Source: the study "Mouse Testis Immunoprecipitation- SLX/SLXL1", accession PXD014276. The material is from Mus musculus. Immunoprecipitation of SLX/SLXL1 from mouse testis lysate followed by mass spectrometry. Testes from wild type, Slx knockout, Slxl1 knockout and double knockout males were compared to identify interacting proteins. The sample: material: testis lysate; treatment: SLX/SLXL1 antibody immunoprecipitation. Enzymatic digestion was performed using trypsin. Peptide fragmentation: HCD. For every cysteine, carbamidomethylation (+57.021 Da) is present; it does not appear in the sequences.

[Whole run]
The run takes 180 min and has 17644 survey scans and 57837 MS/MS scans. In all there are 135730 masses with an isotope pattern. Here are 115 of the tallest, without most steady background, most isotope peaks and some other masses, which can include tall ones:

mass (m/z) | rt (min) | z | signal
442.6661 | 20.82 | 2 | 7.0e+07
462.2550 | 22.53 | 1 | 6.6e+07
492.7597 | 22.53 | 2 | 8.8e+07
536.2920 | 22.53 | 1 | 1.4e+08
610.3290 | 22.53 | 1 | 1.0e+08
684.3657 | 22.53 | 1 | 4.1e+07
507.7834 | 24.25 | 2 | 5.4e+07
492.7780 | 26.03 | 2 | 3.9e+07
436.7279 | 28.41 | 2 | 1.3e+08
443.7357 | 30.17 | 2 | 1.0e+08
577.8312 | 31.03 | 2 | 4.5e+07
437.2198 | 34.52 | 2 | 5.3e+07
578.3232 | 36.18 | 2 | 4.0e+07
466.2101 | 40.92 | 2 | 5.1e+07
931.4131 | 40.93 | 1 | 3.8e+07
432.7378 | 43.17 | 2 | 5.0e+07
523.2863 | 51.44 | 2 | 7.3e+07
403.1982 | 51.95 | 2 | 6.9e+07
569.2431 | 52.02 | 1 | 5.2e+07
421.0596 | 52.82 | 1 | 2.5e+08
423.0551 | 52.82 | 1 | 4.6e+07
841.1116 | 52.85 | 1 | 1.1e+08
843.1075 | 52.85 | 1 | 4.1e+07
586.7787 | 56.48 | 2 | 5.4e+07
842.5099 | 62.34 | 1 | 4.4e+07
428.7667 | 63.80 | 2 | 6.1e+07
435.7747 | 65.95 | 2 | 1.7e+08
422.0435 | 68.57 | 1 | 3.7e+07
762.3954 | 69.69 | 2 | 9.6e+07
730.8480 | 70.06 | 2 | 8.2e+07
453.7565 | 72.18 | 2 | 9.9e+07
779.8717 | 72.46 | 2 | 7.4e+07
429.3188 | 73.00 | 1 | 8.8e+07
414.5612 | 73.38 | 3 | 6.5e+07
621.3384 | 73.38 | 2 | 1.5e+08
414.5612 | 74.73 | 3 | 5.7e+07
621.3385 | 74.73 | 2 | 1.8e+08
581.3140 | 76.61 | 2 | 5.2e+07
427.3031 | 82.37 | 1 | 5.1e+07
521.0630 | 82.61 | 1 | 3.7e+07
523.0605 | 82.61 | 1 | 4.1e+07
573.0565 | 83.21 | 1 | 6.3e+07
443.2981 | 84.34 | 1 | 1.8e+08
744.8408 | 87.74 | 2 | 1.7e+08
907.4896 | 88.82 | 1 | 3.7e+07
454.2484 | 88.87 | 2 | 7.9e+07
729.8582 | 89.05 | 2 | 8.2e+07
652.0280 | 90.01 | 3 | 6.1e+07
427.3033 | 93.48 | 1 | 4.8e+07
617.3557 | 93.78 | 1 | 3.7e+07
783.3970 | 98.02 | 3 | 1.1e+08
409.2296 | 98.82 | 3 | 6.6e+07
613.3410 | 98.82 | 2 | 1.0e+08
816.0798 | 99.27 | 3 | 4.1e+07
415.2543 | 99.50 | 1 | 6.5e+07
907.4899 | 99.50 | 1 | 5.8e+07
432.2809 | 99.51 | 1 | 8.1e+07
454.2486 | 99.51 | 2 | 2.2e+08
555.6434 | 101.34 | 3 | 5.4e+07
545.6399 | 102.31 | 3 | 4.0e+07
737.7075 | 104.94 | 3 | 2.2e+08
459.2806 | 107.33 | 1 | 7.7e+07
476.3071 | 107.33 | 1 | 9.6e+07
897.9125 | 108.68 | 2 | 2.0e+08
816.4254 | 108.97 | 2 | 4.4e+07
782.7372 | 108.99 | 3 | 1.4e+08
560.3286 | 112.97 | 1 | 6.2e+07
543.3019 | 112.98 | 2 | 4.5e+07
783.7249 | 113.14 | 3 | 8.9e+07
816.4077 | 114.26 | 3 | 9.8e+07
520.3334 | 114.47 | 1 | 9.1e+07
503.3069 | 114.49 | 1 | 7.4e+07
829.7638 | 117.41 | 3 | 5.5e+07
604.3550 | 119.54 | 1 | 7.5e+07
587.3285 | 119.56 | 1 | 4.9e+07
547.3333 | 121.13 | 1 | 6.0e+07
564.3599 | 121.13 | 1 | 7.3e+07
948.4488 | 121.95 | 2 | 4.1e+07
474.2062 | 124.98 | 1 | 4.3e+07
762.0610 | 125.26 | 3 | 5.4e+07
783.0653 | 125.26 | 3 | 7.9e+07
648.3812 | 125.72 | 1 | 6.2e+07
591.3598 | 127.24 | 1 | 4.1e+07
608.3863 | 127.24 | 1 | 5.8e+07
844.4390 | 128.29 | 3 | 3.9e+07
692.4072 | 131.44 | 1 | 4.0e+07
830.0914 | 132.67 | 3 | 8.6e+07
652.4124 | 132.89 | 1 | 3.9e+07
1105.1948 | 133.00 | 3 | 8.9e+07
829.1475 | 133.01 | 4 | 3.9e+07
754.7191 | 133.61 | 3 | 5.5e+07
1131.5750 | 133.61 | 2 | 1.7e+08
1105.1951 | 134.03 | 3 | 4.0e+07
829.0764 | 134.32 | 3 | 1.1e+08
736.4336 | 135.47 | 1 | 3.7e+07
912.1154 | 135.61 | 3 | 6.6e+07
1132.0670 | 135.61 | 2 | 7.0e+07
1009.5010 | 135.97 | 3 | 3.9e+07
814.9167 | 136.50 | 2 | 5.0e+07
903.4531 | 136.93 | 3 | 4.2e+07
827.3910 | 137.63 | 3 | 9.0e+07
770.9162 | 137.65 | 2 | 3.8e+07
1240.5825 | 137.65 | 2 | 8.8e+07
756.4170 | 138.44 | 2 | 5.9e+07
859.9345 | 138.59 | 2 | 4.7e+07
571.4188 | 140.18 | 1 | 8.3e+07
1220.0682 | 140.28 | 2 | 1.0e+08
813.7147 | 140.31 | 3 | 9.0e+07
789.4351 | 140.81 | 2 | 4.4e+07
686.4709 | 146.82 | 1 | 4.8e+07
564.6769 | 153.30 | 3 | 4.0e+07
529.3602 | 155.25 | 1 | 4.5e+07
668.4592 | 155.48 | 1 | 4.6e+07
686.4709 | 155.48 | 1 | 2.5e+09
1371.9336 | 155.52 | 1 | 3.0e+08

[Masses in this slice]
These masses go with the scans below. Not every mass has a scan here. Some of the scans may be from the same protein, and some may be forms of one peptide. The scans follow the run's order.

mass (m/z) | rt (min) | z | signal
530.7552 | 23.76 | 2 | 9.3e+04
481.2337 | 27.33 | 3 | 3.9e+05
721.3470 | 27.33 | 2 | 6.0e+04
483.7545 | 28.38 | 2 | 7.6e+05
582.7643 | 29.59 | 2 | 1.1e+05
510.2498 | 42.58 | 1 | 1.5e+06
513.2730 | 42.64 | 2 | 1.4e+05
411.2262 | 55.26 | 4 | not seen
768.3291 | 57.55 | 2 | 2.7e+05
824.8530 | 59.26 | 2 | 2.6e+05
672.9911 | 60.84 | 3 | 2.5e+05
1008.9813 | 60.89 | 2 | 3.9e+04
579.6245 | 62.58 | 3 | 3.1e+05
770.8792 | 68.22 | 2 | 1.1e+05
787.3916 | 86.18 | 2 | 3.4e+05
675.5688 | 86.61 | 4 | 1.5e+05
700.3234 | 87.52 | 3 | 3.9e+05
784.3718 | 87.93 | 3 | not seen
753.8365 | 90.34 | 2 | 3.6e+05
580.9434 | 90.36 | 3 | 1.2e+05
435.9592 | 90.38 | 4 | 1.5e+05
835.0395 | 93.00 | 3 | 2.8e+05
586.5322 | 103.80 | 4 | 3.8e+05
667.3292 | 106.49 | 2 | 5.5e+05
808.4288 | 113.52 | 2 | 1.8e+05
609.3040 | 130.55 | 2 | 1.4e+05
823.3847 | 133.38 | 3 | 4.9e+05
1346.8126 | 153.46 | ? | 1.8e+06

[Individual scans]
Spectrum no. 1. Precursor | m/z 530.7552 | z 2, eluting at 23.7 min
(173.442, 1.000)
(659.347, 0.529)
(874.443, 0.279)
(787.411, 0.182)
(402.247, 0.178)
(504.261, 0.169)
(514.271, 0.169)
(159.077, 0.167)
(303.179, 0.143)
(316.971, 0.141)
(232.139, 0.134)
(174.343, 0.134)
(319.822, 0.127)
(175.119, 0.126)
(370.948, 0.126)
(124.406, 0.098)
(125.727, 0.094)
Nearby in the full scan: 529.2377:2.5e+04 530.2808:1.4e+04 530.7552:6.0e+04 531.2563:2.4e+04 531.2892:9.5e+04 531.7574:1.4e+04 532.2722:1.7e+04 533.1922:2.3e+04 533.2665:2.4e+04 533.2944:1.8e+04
First choice: GESQQEVQR
Certainty: 99%
Next best: none
Source protein: Nuclear mitotic apparatus protein 1 (Numa1, E9Q7G0)
Assigned peaks:
a2	159.077
y1	175.119
y2	303.179
y3	402.247
y4-NH3	514.271
y5	659.347
y6	787.411
y7	874.443

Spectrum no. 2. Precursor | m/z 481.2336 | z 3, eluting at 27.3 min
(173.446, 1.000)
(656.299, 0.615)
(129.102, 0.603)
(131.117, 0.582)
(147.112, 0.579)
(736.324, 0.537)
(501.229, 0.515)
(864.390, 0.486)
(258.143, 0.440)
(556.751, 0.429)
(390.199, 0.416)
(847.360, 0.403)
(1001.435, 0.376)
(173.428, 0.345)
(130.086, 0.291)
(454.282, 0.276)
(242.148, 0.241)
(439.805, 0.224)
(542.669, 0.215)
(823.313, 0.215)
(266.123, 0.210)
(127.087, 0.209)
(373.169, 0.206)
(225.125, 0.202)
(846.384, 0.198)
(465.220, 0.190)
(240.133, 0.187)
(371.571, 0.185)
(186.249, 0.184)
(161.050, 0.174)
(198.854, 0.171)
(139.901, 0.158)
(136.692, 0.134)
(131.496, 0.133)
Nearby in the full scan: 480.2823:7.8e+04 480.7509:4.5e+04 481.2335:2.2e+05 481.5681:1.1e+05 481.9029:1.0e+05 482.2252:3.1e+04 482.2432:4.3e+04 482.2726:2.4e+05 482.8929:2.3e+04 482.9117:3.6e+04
First choice: LQAQHQCSVNEK
Certainty: 99%
Next best: none
Source protein: Coiled-coil domain-containing protein 136 (Ccdc136, Q3TVA9)
Assigned peaks:
y1-H2O	129.102
y1-NH3	130.086
y1	147.112
b2-NH3	225.125
b2	242.148
y2-H2O	258.143
int(QH)	266.123
y3-NH3	373.169
y3	390.199
int(QAQH)	465.220
y8++	501.229
y9-NH3++	556.751
y11-NH3++	656.299
y6	736.324
y7-H2O	846.384
y7-NH3	847.360
y7	864.390
y8	1001.435

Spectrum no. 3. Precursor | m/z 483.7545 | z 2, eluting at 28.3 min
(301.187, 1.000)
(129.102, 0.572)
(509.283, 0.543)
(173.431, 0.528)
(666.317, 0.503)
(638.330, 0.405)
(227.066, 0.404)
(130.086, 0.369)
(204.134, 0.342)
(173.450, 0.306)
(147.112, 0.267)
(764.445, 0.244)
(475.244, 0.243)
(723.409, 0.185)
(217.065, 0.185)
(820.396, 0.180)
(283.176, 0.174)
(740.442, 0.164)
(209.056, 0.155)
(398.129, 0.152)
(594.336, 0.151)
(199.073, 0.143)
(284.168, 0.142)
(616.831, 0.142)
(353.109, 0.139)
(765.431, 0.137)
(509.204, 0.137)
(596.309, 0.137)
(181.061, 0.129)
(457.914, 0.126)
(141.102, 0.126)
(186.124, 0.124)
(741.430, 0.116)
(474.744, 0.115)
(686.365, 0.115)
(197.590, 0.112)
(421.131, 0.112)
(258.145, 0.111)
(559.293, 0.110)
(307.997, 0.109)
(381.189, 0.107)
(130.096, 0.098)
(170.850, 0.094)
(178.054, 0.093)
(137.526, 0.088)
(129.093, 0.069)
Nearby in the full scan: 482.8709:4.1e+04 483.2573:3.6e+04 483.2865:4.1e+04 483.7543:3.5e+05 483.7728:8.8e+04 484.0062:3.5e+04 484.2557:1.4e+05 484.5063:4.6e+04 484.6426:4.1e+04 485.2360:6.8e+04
First choice: unknown

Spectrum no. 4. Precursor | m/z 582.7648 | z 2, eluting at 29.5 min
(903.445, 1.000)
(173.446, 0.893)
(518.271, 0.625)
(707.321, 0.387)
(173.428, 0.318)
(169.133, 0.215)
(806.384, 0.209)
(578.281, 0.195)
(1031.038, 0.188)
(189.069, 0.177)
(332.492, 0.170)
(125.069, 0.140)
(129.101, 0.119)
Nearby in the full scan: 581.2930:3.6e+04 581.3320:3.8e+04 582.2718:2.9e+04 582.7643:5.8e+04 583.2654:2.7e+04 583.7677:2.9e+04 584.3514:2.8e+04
First choice: CTPVESQSEK
Certainty: 90%
Next best: none
Source protein: Coiled-coil domain-containing protein 136 (Ccdc136, Q3TVA9)
Assigned peaks:
y1-H2O	129.101
y5	578.281
y6	707.321
y7	806.384
y8	903.445

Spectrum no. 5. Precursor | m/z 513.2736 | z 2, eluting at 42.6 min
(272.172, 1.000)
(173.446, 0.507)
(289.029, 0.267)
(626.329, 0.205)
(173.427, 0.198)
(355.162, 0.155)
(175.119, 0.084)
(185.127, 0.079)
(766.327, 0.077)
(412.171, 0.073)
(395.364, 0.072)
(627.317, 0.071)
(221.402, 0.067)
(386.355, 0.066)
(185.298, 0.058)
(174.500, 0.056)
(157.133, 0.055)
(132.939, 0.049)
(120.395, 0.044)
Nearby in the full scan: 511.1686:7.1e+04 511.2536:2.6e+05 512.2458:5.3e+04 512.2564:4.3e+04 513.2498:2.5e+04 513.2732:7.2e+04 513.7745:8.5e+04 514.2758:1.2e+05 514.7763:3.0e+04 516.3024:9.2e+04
First choice: LATNPAADPR
Certainty: 90%
Next best: none
Source protein: Coiled-coil domain-containing protein 136 (Ccdc136, Q3TVA9)
Assigned peaks:
a2	157.133
y1	175.119
b2	185.127
y2	272.172
int(PAAD)	355.162
y6	626.329

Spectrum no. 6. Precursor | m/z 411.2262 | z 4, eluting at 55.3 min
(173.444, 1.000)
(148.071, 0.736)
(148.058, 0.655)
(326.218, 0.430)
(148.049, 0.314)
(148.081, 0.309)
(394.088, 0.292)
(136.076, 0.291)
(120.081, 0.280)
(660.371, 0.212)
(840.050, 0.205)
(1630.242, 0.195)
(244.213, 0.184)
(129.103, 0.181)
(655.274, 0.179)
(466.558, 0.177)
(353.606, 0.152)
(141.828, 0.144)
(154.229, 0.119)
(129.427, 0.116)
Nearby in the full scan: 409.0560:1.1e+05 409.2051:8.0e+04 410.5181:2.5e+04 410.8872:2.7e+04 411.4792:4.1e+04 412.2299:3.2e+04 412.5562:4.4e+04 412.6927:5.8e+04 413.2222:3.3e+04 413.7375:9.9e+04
First choice: not identified

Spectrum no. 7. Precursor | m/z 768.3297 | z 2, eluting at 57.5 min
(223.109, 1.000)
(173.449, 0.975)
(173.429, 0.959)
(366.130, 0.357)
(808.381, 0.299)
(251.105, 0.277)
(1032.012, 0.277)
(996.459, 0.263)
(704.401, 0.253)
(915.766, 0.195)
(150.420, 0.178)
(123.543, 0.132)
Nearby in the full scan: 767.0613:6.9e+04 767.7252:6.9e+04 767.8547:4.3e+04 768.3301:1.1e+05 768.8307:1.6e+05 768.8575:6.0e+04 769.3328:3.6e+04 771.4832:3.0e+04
First choice: SYDSSTSANEAFEK
Certainty: 90%
Next best: none
Source protein: Coiled-coil domain-containing protein 136 (Ccdc136, Q3TVA9)
Assigned peaks:
a2	223.109
b2	251.105
b3	366.130
y7	808.381
y9	996.459

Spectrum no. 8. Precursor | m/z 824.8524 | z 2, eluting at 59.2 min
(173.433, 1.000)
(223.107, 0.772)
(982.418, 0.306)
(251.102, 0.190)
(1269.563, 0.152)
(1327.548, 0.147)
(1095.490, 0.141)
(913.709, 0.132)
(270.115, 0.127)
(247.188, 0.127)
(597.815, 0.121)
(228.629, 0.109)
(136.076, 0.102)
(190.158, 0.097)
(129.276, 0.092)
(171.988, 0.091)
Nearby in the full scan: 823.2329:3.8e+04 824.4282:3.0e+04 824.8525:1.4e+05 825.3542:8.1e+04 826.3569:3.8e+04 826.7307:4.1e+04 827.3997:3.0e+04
First choice: SYESSIDENEGYQK
Certainty: 90%
Next best: none
Source protein: Coiled-coil domain-containing protein 136 (Ccdc136, Q3TVA9)
Assigned peaks:
imm Y	136.076
a2	223.107
b2	251.102
y8	982.418
y9	1095.490
y11	1269.563

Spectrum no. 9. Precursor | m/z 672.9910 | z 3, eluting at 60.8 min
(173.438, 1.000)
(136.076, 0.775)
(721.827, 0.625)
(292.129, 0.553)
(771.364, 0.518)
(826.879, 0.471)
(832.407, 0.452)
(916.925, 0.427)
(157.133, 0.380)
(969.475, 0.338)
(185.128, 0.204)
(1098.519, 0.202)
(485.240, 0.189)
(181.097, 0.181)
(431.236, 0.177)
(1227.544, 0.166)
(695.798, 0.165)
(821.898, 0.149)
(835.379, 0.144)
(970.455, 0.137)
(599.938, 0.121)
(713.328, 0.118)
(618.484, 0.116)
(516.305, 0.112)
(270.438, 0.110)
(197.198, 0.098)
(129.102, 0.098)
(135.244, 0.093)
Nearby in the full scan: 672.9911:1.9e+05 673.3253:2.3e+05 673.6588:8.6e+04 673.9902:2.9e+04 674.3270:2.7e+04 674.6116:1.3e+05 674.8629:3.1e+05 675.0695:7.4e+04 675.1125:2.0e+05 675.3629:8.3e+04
First choice: ALYQVSQEEHCQLQQR
Certainty: 99%
Next best: none
Source protein: Coiled-coil domain-containing protein 136 (Ccdc136, Q3TVA9)
Assigned peaks:
imm Y	136.076
a2	157.133
b2	185.128
int(YQ)	292.129
y3	431.236
y7++	485.240
y11++	721.827
y12++	771.364
y13-NH3++	826.879
y6	832.407
y13++	835.379
y14++	916.925
y7	969.475
y8	1098.519
y9	1227.544

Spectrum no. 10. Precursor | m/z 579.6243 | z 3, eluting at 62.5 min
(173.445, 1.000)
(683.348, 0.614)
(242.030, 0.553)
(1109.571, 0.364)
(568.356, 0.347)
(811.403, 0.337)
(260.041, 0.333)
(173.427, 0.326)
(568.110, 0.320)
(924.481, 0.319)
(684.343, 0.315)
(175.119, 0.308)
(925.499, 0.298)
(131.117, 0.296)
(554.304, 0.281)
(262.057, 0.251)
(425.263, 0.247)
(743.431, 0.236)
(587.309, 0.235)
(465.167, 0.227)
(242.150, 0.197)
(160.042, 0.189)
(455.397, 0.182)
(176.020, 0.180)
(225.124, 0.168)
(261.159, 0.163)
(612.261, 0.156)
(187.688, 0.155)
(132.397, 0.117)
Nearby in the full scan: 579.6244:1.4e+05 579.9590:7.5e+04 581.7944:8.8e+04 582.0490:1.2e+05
First choice: LQEEQGQLQEELHR
Certainty: 99%
Next best: none
Source protein: Coiled-coil domain-containing protein 136 (Ccdc136, Q3TVA9)
Assigned peaks:
y1	175.119
b2-NH3	225.124
b2	242.150
y3	425.263
y4	554.304
y5	683.348
y6	811.403
y9	1109.571

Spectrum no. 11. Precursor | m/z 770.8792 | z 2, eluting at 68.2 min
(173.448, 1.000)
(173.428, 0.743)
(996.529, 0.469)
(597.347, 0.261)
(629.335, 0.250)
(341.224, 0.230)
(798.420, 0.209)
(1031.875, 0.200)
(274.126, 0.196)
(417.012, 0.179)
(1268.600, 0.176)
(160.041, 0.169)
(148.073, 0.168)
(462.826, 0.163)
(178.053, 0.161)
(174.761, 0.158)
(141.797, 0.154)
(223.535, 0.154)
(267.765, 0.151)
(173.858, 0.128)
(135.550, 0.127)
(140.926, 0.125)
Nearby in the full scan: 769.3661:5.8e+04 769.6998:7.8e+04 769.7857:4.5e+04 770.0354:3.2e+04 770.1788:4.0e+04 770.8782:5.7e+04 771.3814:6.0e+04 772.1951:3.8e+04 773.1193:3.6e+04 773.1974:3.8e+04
First choice: LCAEAPTPVCTPPK
Certainty: 90%
Next best: none
Source protein: Expressed sequence BB014433 (BB014433, Q8C5R5)
Assigned peaks:
b2	274.126
y3	341.224
y7	798.420
y9	996.529

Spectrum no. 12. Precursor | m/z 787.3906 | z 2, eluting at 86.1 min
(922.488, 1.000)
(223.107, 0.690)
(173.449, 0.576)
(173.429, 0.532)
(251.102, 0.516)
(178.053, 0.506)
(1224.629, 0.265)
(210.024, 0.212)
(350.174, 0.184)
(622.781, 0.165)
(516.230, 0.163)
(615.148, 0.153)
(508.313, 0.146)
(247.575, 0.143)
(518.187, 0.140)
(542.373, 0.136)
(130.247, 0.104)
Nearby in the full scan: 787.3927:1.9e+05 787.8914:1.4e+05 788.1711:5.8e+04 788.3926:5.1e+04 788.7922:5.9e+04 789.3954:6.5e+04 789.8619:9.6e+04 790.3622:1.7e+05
First choice: SYVSSQPSTETFLK
Certainty: 90%
Next best: none
Source protein: Coiled-coil domain-containing protein 136 (Ccdc136, Q3TVA9)
Assigned peaks:
a2	223.107
b2	251.102
b3	350.174
y4	508.313
int(PSTET)	516.230
y8	922.488

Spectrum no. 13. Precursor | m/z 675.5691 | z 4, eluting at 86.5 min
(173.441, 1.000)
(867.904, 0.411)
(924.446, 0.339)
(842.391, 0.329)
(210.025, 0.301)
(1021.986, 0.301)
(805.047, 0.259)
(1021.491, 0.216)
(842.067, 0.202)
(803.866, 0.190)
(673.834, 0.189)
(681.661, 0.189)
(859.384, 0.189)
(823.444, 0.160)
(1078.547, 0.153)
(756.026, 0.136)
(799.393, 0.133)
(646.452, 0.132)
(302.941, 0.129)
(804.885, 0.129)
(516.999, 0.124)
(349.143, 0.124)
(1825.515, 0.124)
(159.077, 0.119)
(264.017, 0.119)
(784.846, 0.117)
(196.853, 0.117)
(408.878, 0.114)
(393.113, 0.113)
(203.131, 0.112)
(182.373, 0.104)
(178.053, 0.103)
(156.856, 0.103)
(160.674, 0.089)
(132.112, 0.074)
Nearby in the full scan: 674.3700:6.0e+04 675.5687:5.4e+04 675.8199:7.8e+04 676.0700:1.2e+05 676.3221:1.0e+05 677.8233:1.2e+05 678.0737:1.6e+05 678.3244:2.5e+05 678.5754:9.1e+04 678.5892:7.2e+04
First choice: ASQEEIGHLQMEQCELLEDQRR
Certainty: 90%
Next best: none
Source protein: Coiled-coil domain-containing protein 136 (Ccdc136, Q3TVA9)
Assigned peaks:
b2	159.077
y10++	673.834
y6-NH3	799.393
y12++	803.866
y19+++	805.047
b21+++	842.391
y13-NH3++	859.384
y13++	867.904
y14++	924.446
y16++	1021.491
y16++ isotope	1021.986

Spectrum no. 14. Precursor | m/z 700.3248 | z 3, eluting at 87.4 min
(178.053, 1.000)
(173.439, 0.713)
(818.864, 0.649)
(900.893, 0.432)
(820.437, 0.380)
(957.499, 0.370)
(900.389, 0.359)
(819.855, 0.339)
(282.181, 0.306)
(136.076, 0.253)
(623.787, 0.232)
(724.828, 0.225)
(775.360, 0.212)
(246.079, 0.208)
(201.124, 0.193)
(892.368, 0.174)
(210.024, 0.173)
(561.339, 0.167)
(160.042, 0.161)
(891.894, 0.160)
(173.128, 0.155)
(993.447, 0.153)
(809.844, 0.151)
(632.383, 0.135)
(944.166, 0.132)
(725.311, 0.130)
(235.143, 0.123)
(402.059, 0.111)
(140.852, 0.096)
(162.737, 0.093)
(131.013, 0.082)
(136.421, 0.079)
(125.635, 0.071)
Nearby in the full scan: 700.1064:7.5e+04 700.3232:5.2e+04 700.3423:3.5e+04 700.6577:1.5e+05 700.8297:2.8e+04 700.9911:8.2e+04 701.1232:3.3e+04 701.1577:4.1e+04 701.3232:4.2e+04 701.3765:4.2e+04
First choice: LSVYSTSDCEHGMASVISR
Certainty: 99%
Next best: none
Source protein: Gamma-tubulin complex component 2 (Tubgcp2, Q921G8)
Assigned peaks:
imm Y	136.076
a2	173.128
b2	201.124
b3-H2O	282.181
y5	561.339
y11++	623.787
y6	632.383
y13++	724.828
b13-H2O++	725.311
y14++	775.360
y15-H2O++	809.844
y15++	818.864
y8	820.437
y16-NH3++	891.894
y16++	900.389
y16++ isotope	900.893
y9	957.499
y18++	993.447

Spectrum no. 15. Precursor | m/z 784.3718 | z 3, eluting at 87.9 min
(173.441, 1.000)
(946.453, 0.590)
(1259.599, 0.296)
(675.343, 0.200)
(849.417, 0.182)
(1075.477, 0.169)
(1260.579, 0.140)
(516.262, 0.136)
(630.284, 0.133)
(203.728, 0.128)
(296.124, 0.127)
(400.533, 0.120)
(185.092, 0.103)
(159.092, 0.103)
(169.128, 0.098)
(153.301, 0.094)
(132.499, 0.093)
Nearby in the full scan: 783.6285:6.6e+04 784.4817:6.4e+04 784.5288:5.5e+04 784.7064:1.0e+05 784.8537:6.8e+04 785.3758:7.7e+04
First choice: YLAEDSNISVPSEPSSPQSSTR
Certainty: 60%
Next best: none
Source protein: Serine/threonine-protein kinase PRP4 homolog (Prp4k, Q61136), if the peptide is right
Assigned peaks:
int(PS)	185.092
y12++	630.284
y6	675.343
y8	849.417
y9	946.453
b10-NH3	1075.477
y12	1259.599

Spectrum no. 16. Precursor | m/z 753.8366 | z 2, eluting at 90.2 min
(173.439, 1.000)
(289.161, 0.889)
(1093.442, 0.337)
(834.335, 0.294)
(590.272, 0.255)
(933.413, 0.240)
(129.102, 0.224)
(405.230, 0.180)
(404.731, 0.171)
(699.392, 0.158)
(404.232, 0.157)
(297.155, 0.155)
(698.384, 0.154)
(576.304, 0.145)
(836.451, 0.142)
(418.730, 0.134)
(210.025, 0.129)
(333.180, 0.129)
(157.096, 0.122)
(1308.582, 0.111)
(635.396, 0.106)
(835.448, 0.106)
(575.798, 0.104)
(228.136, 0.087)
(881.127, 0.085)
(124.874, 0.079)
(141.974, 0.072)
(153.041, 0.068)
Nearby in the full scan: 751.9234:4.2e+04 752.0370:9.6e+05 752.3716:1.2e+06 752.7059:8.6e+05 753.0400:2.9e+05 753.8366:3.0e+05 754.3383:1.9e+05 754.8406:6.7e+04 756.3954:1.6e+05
First choice: GVASVCVEDWN[+0.9840]NR
Certainty: 98%
Next best: none
Source protein: Immunoglobulin heavy constant mu (Ighm, P01872)
Assigned peaks:
a2	129.102
b2	157.096
b3	228.136
y2	289.161
b4-H2O	297.155
y4	590.272
y6	834.335
y7	933.413
y8	1093.442

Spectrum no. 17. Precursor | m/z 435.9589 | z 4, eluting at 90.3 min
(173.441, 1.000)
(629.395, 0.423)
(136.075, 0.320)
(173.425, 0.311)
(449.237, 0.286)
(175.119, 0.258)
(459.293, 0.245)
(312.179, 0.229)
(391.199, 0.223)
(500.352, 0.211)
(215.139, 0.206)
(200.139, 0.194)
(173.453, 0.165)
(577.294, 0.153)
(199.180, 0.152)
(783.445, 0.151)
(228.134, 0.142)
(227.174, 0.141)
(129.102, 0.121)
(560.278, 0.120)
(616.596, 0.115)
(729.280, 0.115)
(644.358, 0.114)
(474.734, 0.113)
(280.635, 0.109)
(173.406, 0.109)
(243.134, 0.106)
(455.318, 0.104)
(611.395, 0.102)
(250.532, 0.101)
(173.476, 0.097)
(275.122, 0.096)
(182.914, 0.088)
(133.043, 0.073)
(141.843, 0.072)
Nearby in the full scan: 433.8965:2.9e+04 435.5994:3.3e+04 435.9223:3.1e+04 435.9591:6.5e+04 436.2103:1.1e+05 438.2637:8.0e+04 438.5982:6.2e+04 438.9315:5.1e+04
First choice: NLYCELEELQHHR
Certainty: 99%
Next best: none
Source protein: Coiled-coil domain-containing protein 136 (Ccdc136, Q3TVA9)
Assigned peaks:
imm C(cam)	133.043
imm Y	136.075
y1	175.119
a2	200.139
b2	228.134
y4-NH3++	280.635
y2	312.179
b3	391.199
y3	449.237
y7++	474.734
y4-NH3	560.278
y4	577.294

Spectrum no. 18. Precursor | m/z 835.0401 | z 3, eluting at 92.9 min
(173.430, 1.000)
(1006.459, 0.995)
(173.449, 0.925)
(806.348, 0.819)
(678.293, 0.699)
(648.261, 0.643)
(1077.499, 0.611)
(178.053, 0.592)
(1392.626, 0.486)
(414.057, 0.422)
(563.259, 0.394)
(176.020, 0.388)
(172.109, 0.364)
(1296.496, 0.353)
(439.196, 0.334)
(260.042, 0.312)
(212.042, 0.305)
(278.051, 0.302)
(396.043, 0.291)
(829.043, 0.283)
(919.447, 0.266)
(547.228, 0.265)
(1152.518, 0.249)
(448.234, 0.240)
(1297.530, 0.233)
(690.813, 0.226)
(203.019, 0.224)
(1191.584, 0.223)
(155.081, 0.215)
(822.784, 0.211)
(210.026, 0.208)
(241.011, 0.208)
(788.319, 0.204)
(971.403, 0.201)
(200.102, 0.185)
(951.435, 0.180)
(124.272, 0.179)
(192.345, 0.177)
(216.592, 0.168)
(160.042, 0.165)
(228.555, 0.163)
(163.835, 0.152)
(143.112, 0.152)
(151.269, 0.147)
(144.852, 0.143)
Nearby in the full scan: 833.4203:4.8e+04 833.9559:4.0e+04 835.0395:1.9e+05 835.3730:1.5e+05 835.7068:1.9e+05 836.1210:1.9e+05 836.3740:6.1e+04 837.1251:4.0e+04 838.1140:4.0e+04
First choice: QAAADSATEHESDIASLQDDLCR
Certainty: 90%
Next best: none
Source protein: Coiled-coil domain-containing protein 136 (Ccdc136, Q3TVA9)
Assigned peaks:
a2	172.109
b2	200.102
b5-H2O	439.196
y3	448.234
b11-H2O++	547.228
y4	563.259
b13-H2O++	648.261
y5	678.293
y6	806.348
prec-H2O+++	829.043
y7	919.447
y8	1006.459
y9	1077.499
y21++	1152.518
b13-NH3	1296.496
y12	1392.626

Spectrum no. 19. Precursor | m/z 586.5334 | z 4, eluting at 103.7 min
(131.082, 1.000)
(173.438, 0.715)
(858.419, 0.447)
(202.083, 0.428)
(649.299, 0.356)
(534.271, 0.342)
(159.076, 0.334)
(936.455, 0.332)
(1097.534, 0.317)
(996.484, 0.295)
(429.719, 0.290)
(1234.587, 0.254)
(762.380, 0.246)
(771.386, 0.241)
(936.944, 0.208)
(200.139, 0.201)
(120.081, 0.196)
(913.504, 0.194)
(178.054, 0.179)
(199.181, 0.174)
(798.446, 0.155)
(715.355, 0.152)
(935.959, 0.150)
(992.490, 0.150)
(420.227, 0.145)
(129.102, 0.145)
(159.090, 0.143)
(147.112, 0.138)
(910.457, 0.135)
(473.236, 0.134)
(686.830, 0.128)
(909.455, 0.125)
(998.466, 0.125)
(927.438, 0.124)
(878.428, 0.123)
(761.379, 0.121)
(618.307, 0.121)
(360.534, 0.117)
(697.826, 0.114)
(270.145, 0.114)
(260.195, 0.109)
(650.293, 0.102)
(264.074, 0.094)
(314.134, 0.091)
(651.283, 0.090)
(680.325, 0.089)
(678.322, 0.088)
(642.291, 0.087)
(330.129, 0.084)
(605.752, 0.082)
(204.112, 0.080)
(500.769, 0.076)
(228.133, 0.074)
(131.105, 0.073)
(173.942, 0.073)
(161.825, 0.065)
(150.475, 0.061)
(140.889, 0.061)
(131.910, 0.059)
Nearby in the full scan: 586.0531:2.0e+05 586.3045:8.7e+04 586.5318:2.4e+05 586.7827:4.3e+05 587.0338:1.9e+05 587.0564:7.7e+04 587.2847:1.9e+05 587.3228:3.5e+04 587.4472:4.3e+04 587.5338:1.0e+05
First choice: SASNIDDVLGHHTSFLDNCLK
Certainty: 99%
Next best: none
Source protein: Gamma-tubulin complex component 2 (Tubgcp2, Q921G8)
Assigned peaks:
imm F	120.081
y1-H2O	129.102
a2	131.082
y1	147.112
b2	159.076
int(NI-CO)	200.139
int(SN)	202.083
int(NI)	228.133
y2	260.195
int(DDV)	330.129
y3	420.227
b5	473.236
y4	534.271
y5	649.299
y6	762.380
y13++	771.386
y15++	878.428
y7	909.455
y7 isotope	910.457
y16-NH3++	927.438
y16++	935.959
y16++ isotope	936.455
y17++	992.490
y8	996.484
y9	1097.534
y10	1234.587

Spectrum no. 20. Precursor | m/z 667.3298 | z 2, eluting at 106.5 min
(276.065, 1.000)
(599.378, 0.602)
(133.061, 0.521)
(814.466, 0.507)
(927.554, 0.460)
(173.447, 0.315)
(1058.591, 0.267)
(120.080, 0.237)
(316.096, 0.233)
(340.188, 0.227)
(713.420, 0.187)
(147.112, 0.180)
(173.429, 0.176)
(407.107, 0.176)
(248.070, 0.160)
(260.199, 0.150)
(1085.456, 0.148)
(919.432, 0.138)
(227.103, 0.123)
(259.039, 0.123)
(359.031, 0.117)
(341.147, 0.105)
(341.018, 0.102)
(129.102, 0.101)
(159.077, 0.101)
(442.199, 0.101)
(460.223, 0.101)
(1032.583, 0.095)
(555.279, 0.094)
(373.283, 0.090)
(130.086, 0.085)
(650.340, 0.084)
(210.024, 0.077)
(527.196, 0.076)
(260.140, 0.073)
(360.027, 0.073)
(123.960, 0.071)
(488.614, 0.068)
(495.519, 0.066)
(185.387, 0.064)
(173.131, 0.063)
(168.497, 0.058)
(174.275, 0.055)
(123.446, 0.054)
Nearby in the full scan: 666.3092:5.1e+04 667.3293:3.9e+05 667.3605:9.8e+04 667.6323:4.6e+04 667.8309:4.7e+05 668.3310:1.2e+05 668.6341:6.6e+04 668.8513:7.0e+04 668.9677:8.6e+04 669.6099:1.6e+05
First choice: DCMLTNPELLK
Certainty: 99%
Next best: none
Source protein: Gamma-tubulin complex component 2 (Tubgcp2, Q921G8)
Assigned peaks:
y1-H2O	129.102
y1-NH3	130.086
y1	147.112
int(PE)	227.103
a2	248.070
y2	260.199
b2	276.065
int(PEL)	340.188
int(NPE)	341.147
y3	373.283
b3	407.107
int(MLTN)	460.223
y5	599.378
y6	713.420
y7	814.466
y8	927.554
y9	1058.591

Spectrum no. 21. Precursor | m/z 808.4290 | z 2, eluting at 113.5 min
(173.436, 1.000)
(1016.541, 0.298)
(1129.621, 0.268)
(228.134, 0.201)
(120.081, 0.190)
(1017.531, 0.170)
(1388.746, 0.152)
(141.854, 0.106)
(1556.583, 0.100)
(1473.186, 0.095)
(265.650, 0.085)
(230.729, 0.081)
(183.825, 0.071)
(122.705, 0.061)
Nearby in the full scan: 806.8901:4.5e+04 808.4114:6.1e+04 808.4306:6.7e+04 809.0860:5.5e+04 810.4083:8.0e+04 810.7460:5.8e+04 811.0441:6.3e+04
First choice: VQMQLETELQQLR
Certainty: 90%
Next best: none
Source protein: Coiled-coil domain-containing protein 136 (Ccdc136, Q3TVA9)
Assigned peaks:
b2	228.134
y8	1016.541
y9	1129.621
y11	1388.746

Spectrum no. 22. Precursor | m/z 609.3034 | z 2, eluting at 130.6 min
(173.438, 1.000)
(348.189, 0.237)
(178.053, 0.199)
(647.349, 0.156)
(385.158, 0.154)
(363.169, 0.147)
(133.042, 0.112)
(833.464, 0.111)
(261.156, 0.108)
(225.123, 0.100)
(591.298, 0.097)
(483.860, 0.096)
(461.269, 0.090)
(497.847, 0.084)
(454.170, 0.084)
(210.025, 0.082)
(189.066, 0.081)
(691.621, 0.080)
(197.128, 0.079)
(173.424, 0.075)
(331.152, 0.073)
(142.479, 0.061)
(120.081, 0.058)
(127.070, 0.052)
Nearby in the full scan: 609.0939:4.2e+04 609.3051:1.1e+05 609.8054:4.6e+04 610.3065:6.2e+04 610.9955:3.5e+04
First choice: [-17.0265]-QLCSVWISNK
Certainty: 99%
Next best: none
Source protein: Gamma-tubulin complex component 2 (Tubgcp2, Q921G8)
Assigned peaks:
imm C(cam)	133.042
a2	197.128
b2	225.123
y2	261.156
y3	348.189
b3	385.158
b4-H2O	454.170
y4	461.269
y5	647.349
y7	833.464

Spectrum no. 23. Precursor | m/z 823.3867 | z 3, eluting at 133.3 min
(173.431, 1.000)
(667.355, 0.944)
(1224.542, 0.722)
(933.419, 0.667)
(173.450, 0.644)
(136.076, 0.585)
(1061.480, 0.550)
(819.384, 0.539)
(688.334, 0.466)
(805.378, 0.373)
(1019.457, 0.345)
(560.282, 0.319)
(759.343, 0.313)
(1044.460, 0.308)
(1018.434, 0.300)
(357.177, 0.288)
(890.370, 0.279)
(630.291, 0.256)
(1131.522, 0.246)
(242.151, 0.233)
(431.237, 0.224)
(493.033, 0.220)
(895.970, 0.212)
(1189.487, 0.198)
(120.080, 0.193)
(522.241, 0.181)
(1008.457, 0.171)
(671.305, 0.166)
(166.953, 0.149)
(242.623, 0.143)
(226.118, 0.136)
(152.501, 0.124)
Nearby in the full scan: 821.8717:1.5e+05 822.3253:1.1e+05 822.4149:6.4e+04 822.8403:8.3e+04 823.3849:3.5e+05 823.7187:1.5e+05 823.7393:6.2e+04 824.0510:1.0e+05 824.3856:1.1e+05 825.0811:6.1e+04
First choice: LQDLCEMQLLYQNMQEQQR
Certainty: 99%
Next best: none
Source protein: Coiled-coil domain-containing protein 136 (Ccdc136, Q3TVA9)
Assigned peaks:
imm Y	136.076
b2	242.151
b3	357.177
y3	431.237
y8-H2O++	522.241
y4	560.282
b5	630.291
y5-NH3	671.305
y5	688.334
b6	759.343
y6	819.384
b7	890.370
y7	933.419
b8	1018.434
y8-NH3	1044.460
y8	1061.480
b9	1131.522
y9	1224.542

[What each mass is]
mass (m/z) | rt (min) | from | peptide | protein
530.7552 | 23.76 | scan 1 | GESQQEVQR | Numa1
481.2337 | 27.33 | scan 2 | LQAQHQCSVNEK | Ccdc136
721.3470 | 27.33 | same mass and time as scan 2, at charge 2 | LQAQHQCSVNEK | Ccdc136
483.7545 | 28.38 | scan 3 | unknown | -
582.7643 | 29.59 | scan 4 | CTPVESQSEK | Ccdc136
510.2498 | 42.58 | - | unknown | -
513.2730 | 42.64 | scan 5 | LATNPAADPR | Ccdc136
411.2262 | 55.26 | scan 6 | unknown | -
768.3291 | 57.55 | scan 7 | SYDSSTSANEAFEK | Ccdc136
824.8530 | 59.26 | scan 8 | SYESSIDENEGYQK | Ccdc136
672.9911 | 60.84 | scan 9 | ALYQVSQEEHCQLQQR | Ccdc136
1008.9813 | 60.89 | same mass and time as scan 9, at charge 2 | ALYQVSQEEHCQLQQR | Ccdc136
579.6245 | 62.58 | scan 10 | LQEEQGQLQEELHR | Ccdc136
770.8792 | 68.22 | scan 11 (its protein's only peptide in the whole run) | LCAEAPTPVCTPPK | Expressed sequence BB014433 (Q8C5R5) (rests on one peptide)
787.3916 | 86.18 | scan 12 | SYVSSQPSTETFLK | Ccdc136
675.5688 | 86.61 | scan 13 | ASQEEIGHLQMEQCELLEDQRR | Ccdc136
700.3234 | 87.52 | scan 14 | LSVYSTSDCEHGMASVISR | Tubgcp2
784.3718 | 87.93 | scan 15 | YLAEDSNISVPSEPSSPQSSTR (uncertain) | Prp4k, if the peptide is right
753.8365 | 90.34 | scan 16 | GVASVCVEDWN[+0.9840]NR | Ighm
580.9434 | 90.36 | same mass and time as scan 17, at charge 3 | NLYCELEELQHHR | Ccdc136
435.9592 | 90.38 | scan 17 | NLYCELEELQHHR | Ccdc136
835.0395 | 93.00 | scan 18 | QAAADSATEHESDIASLQDDLCR | Ccdc136
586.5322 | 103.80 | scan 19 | SASNIDDVLGHHTSFLDNCLK | Tubgcp2
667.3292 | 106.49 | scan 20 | DCMLTNPELLK | Tubgcp2
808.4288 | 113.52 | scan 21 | VQMQLETELQQLR | Ccdc136
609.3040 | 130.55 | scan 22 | [-17.0265]-QLCSVWISNK | Tubgcp2
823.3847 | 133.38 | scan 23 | LQDLCEMQLLYQNMQEQQR | Ccdc136
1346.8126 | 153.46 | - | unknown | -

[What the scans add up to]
- Scans 2, 4, 5, 7, 8, 9, 10, 12, 13, 17, 18, 21 and 23: 13 peptides of Coiled-coil domain-containing protein 136 (Ccdc136, Q3TVA9). These scans cover residues 153-175, 317-329, 389-401, 405-414, 423-434, 550-585, 606-624, 757-798, 860-875 and 1054-1063 of its 1136 residues.
- Scans 14, 19, 20 and 22: 4 peptides of Gamma-tubulin complex component 2 (Tubgcp2, Q921G8). These scans cover residues 654-663, 715-746 and 843-861 of its 905 residues.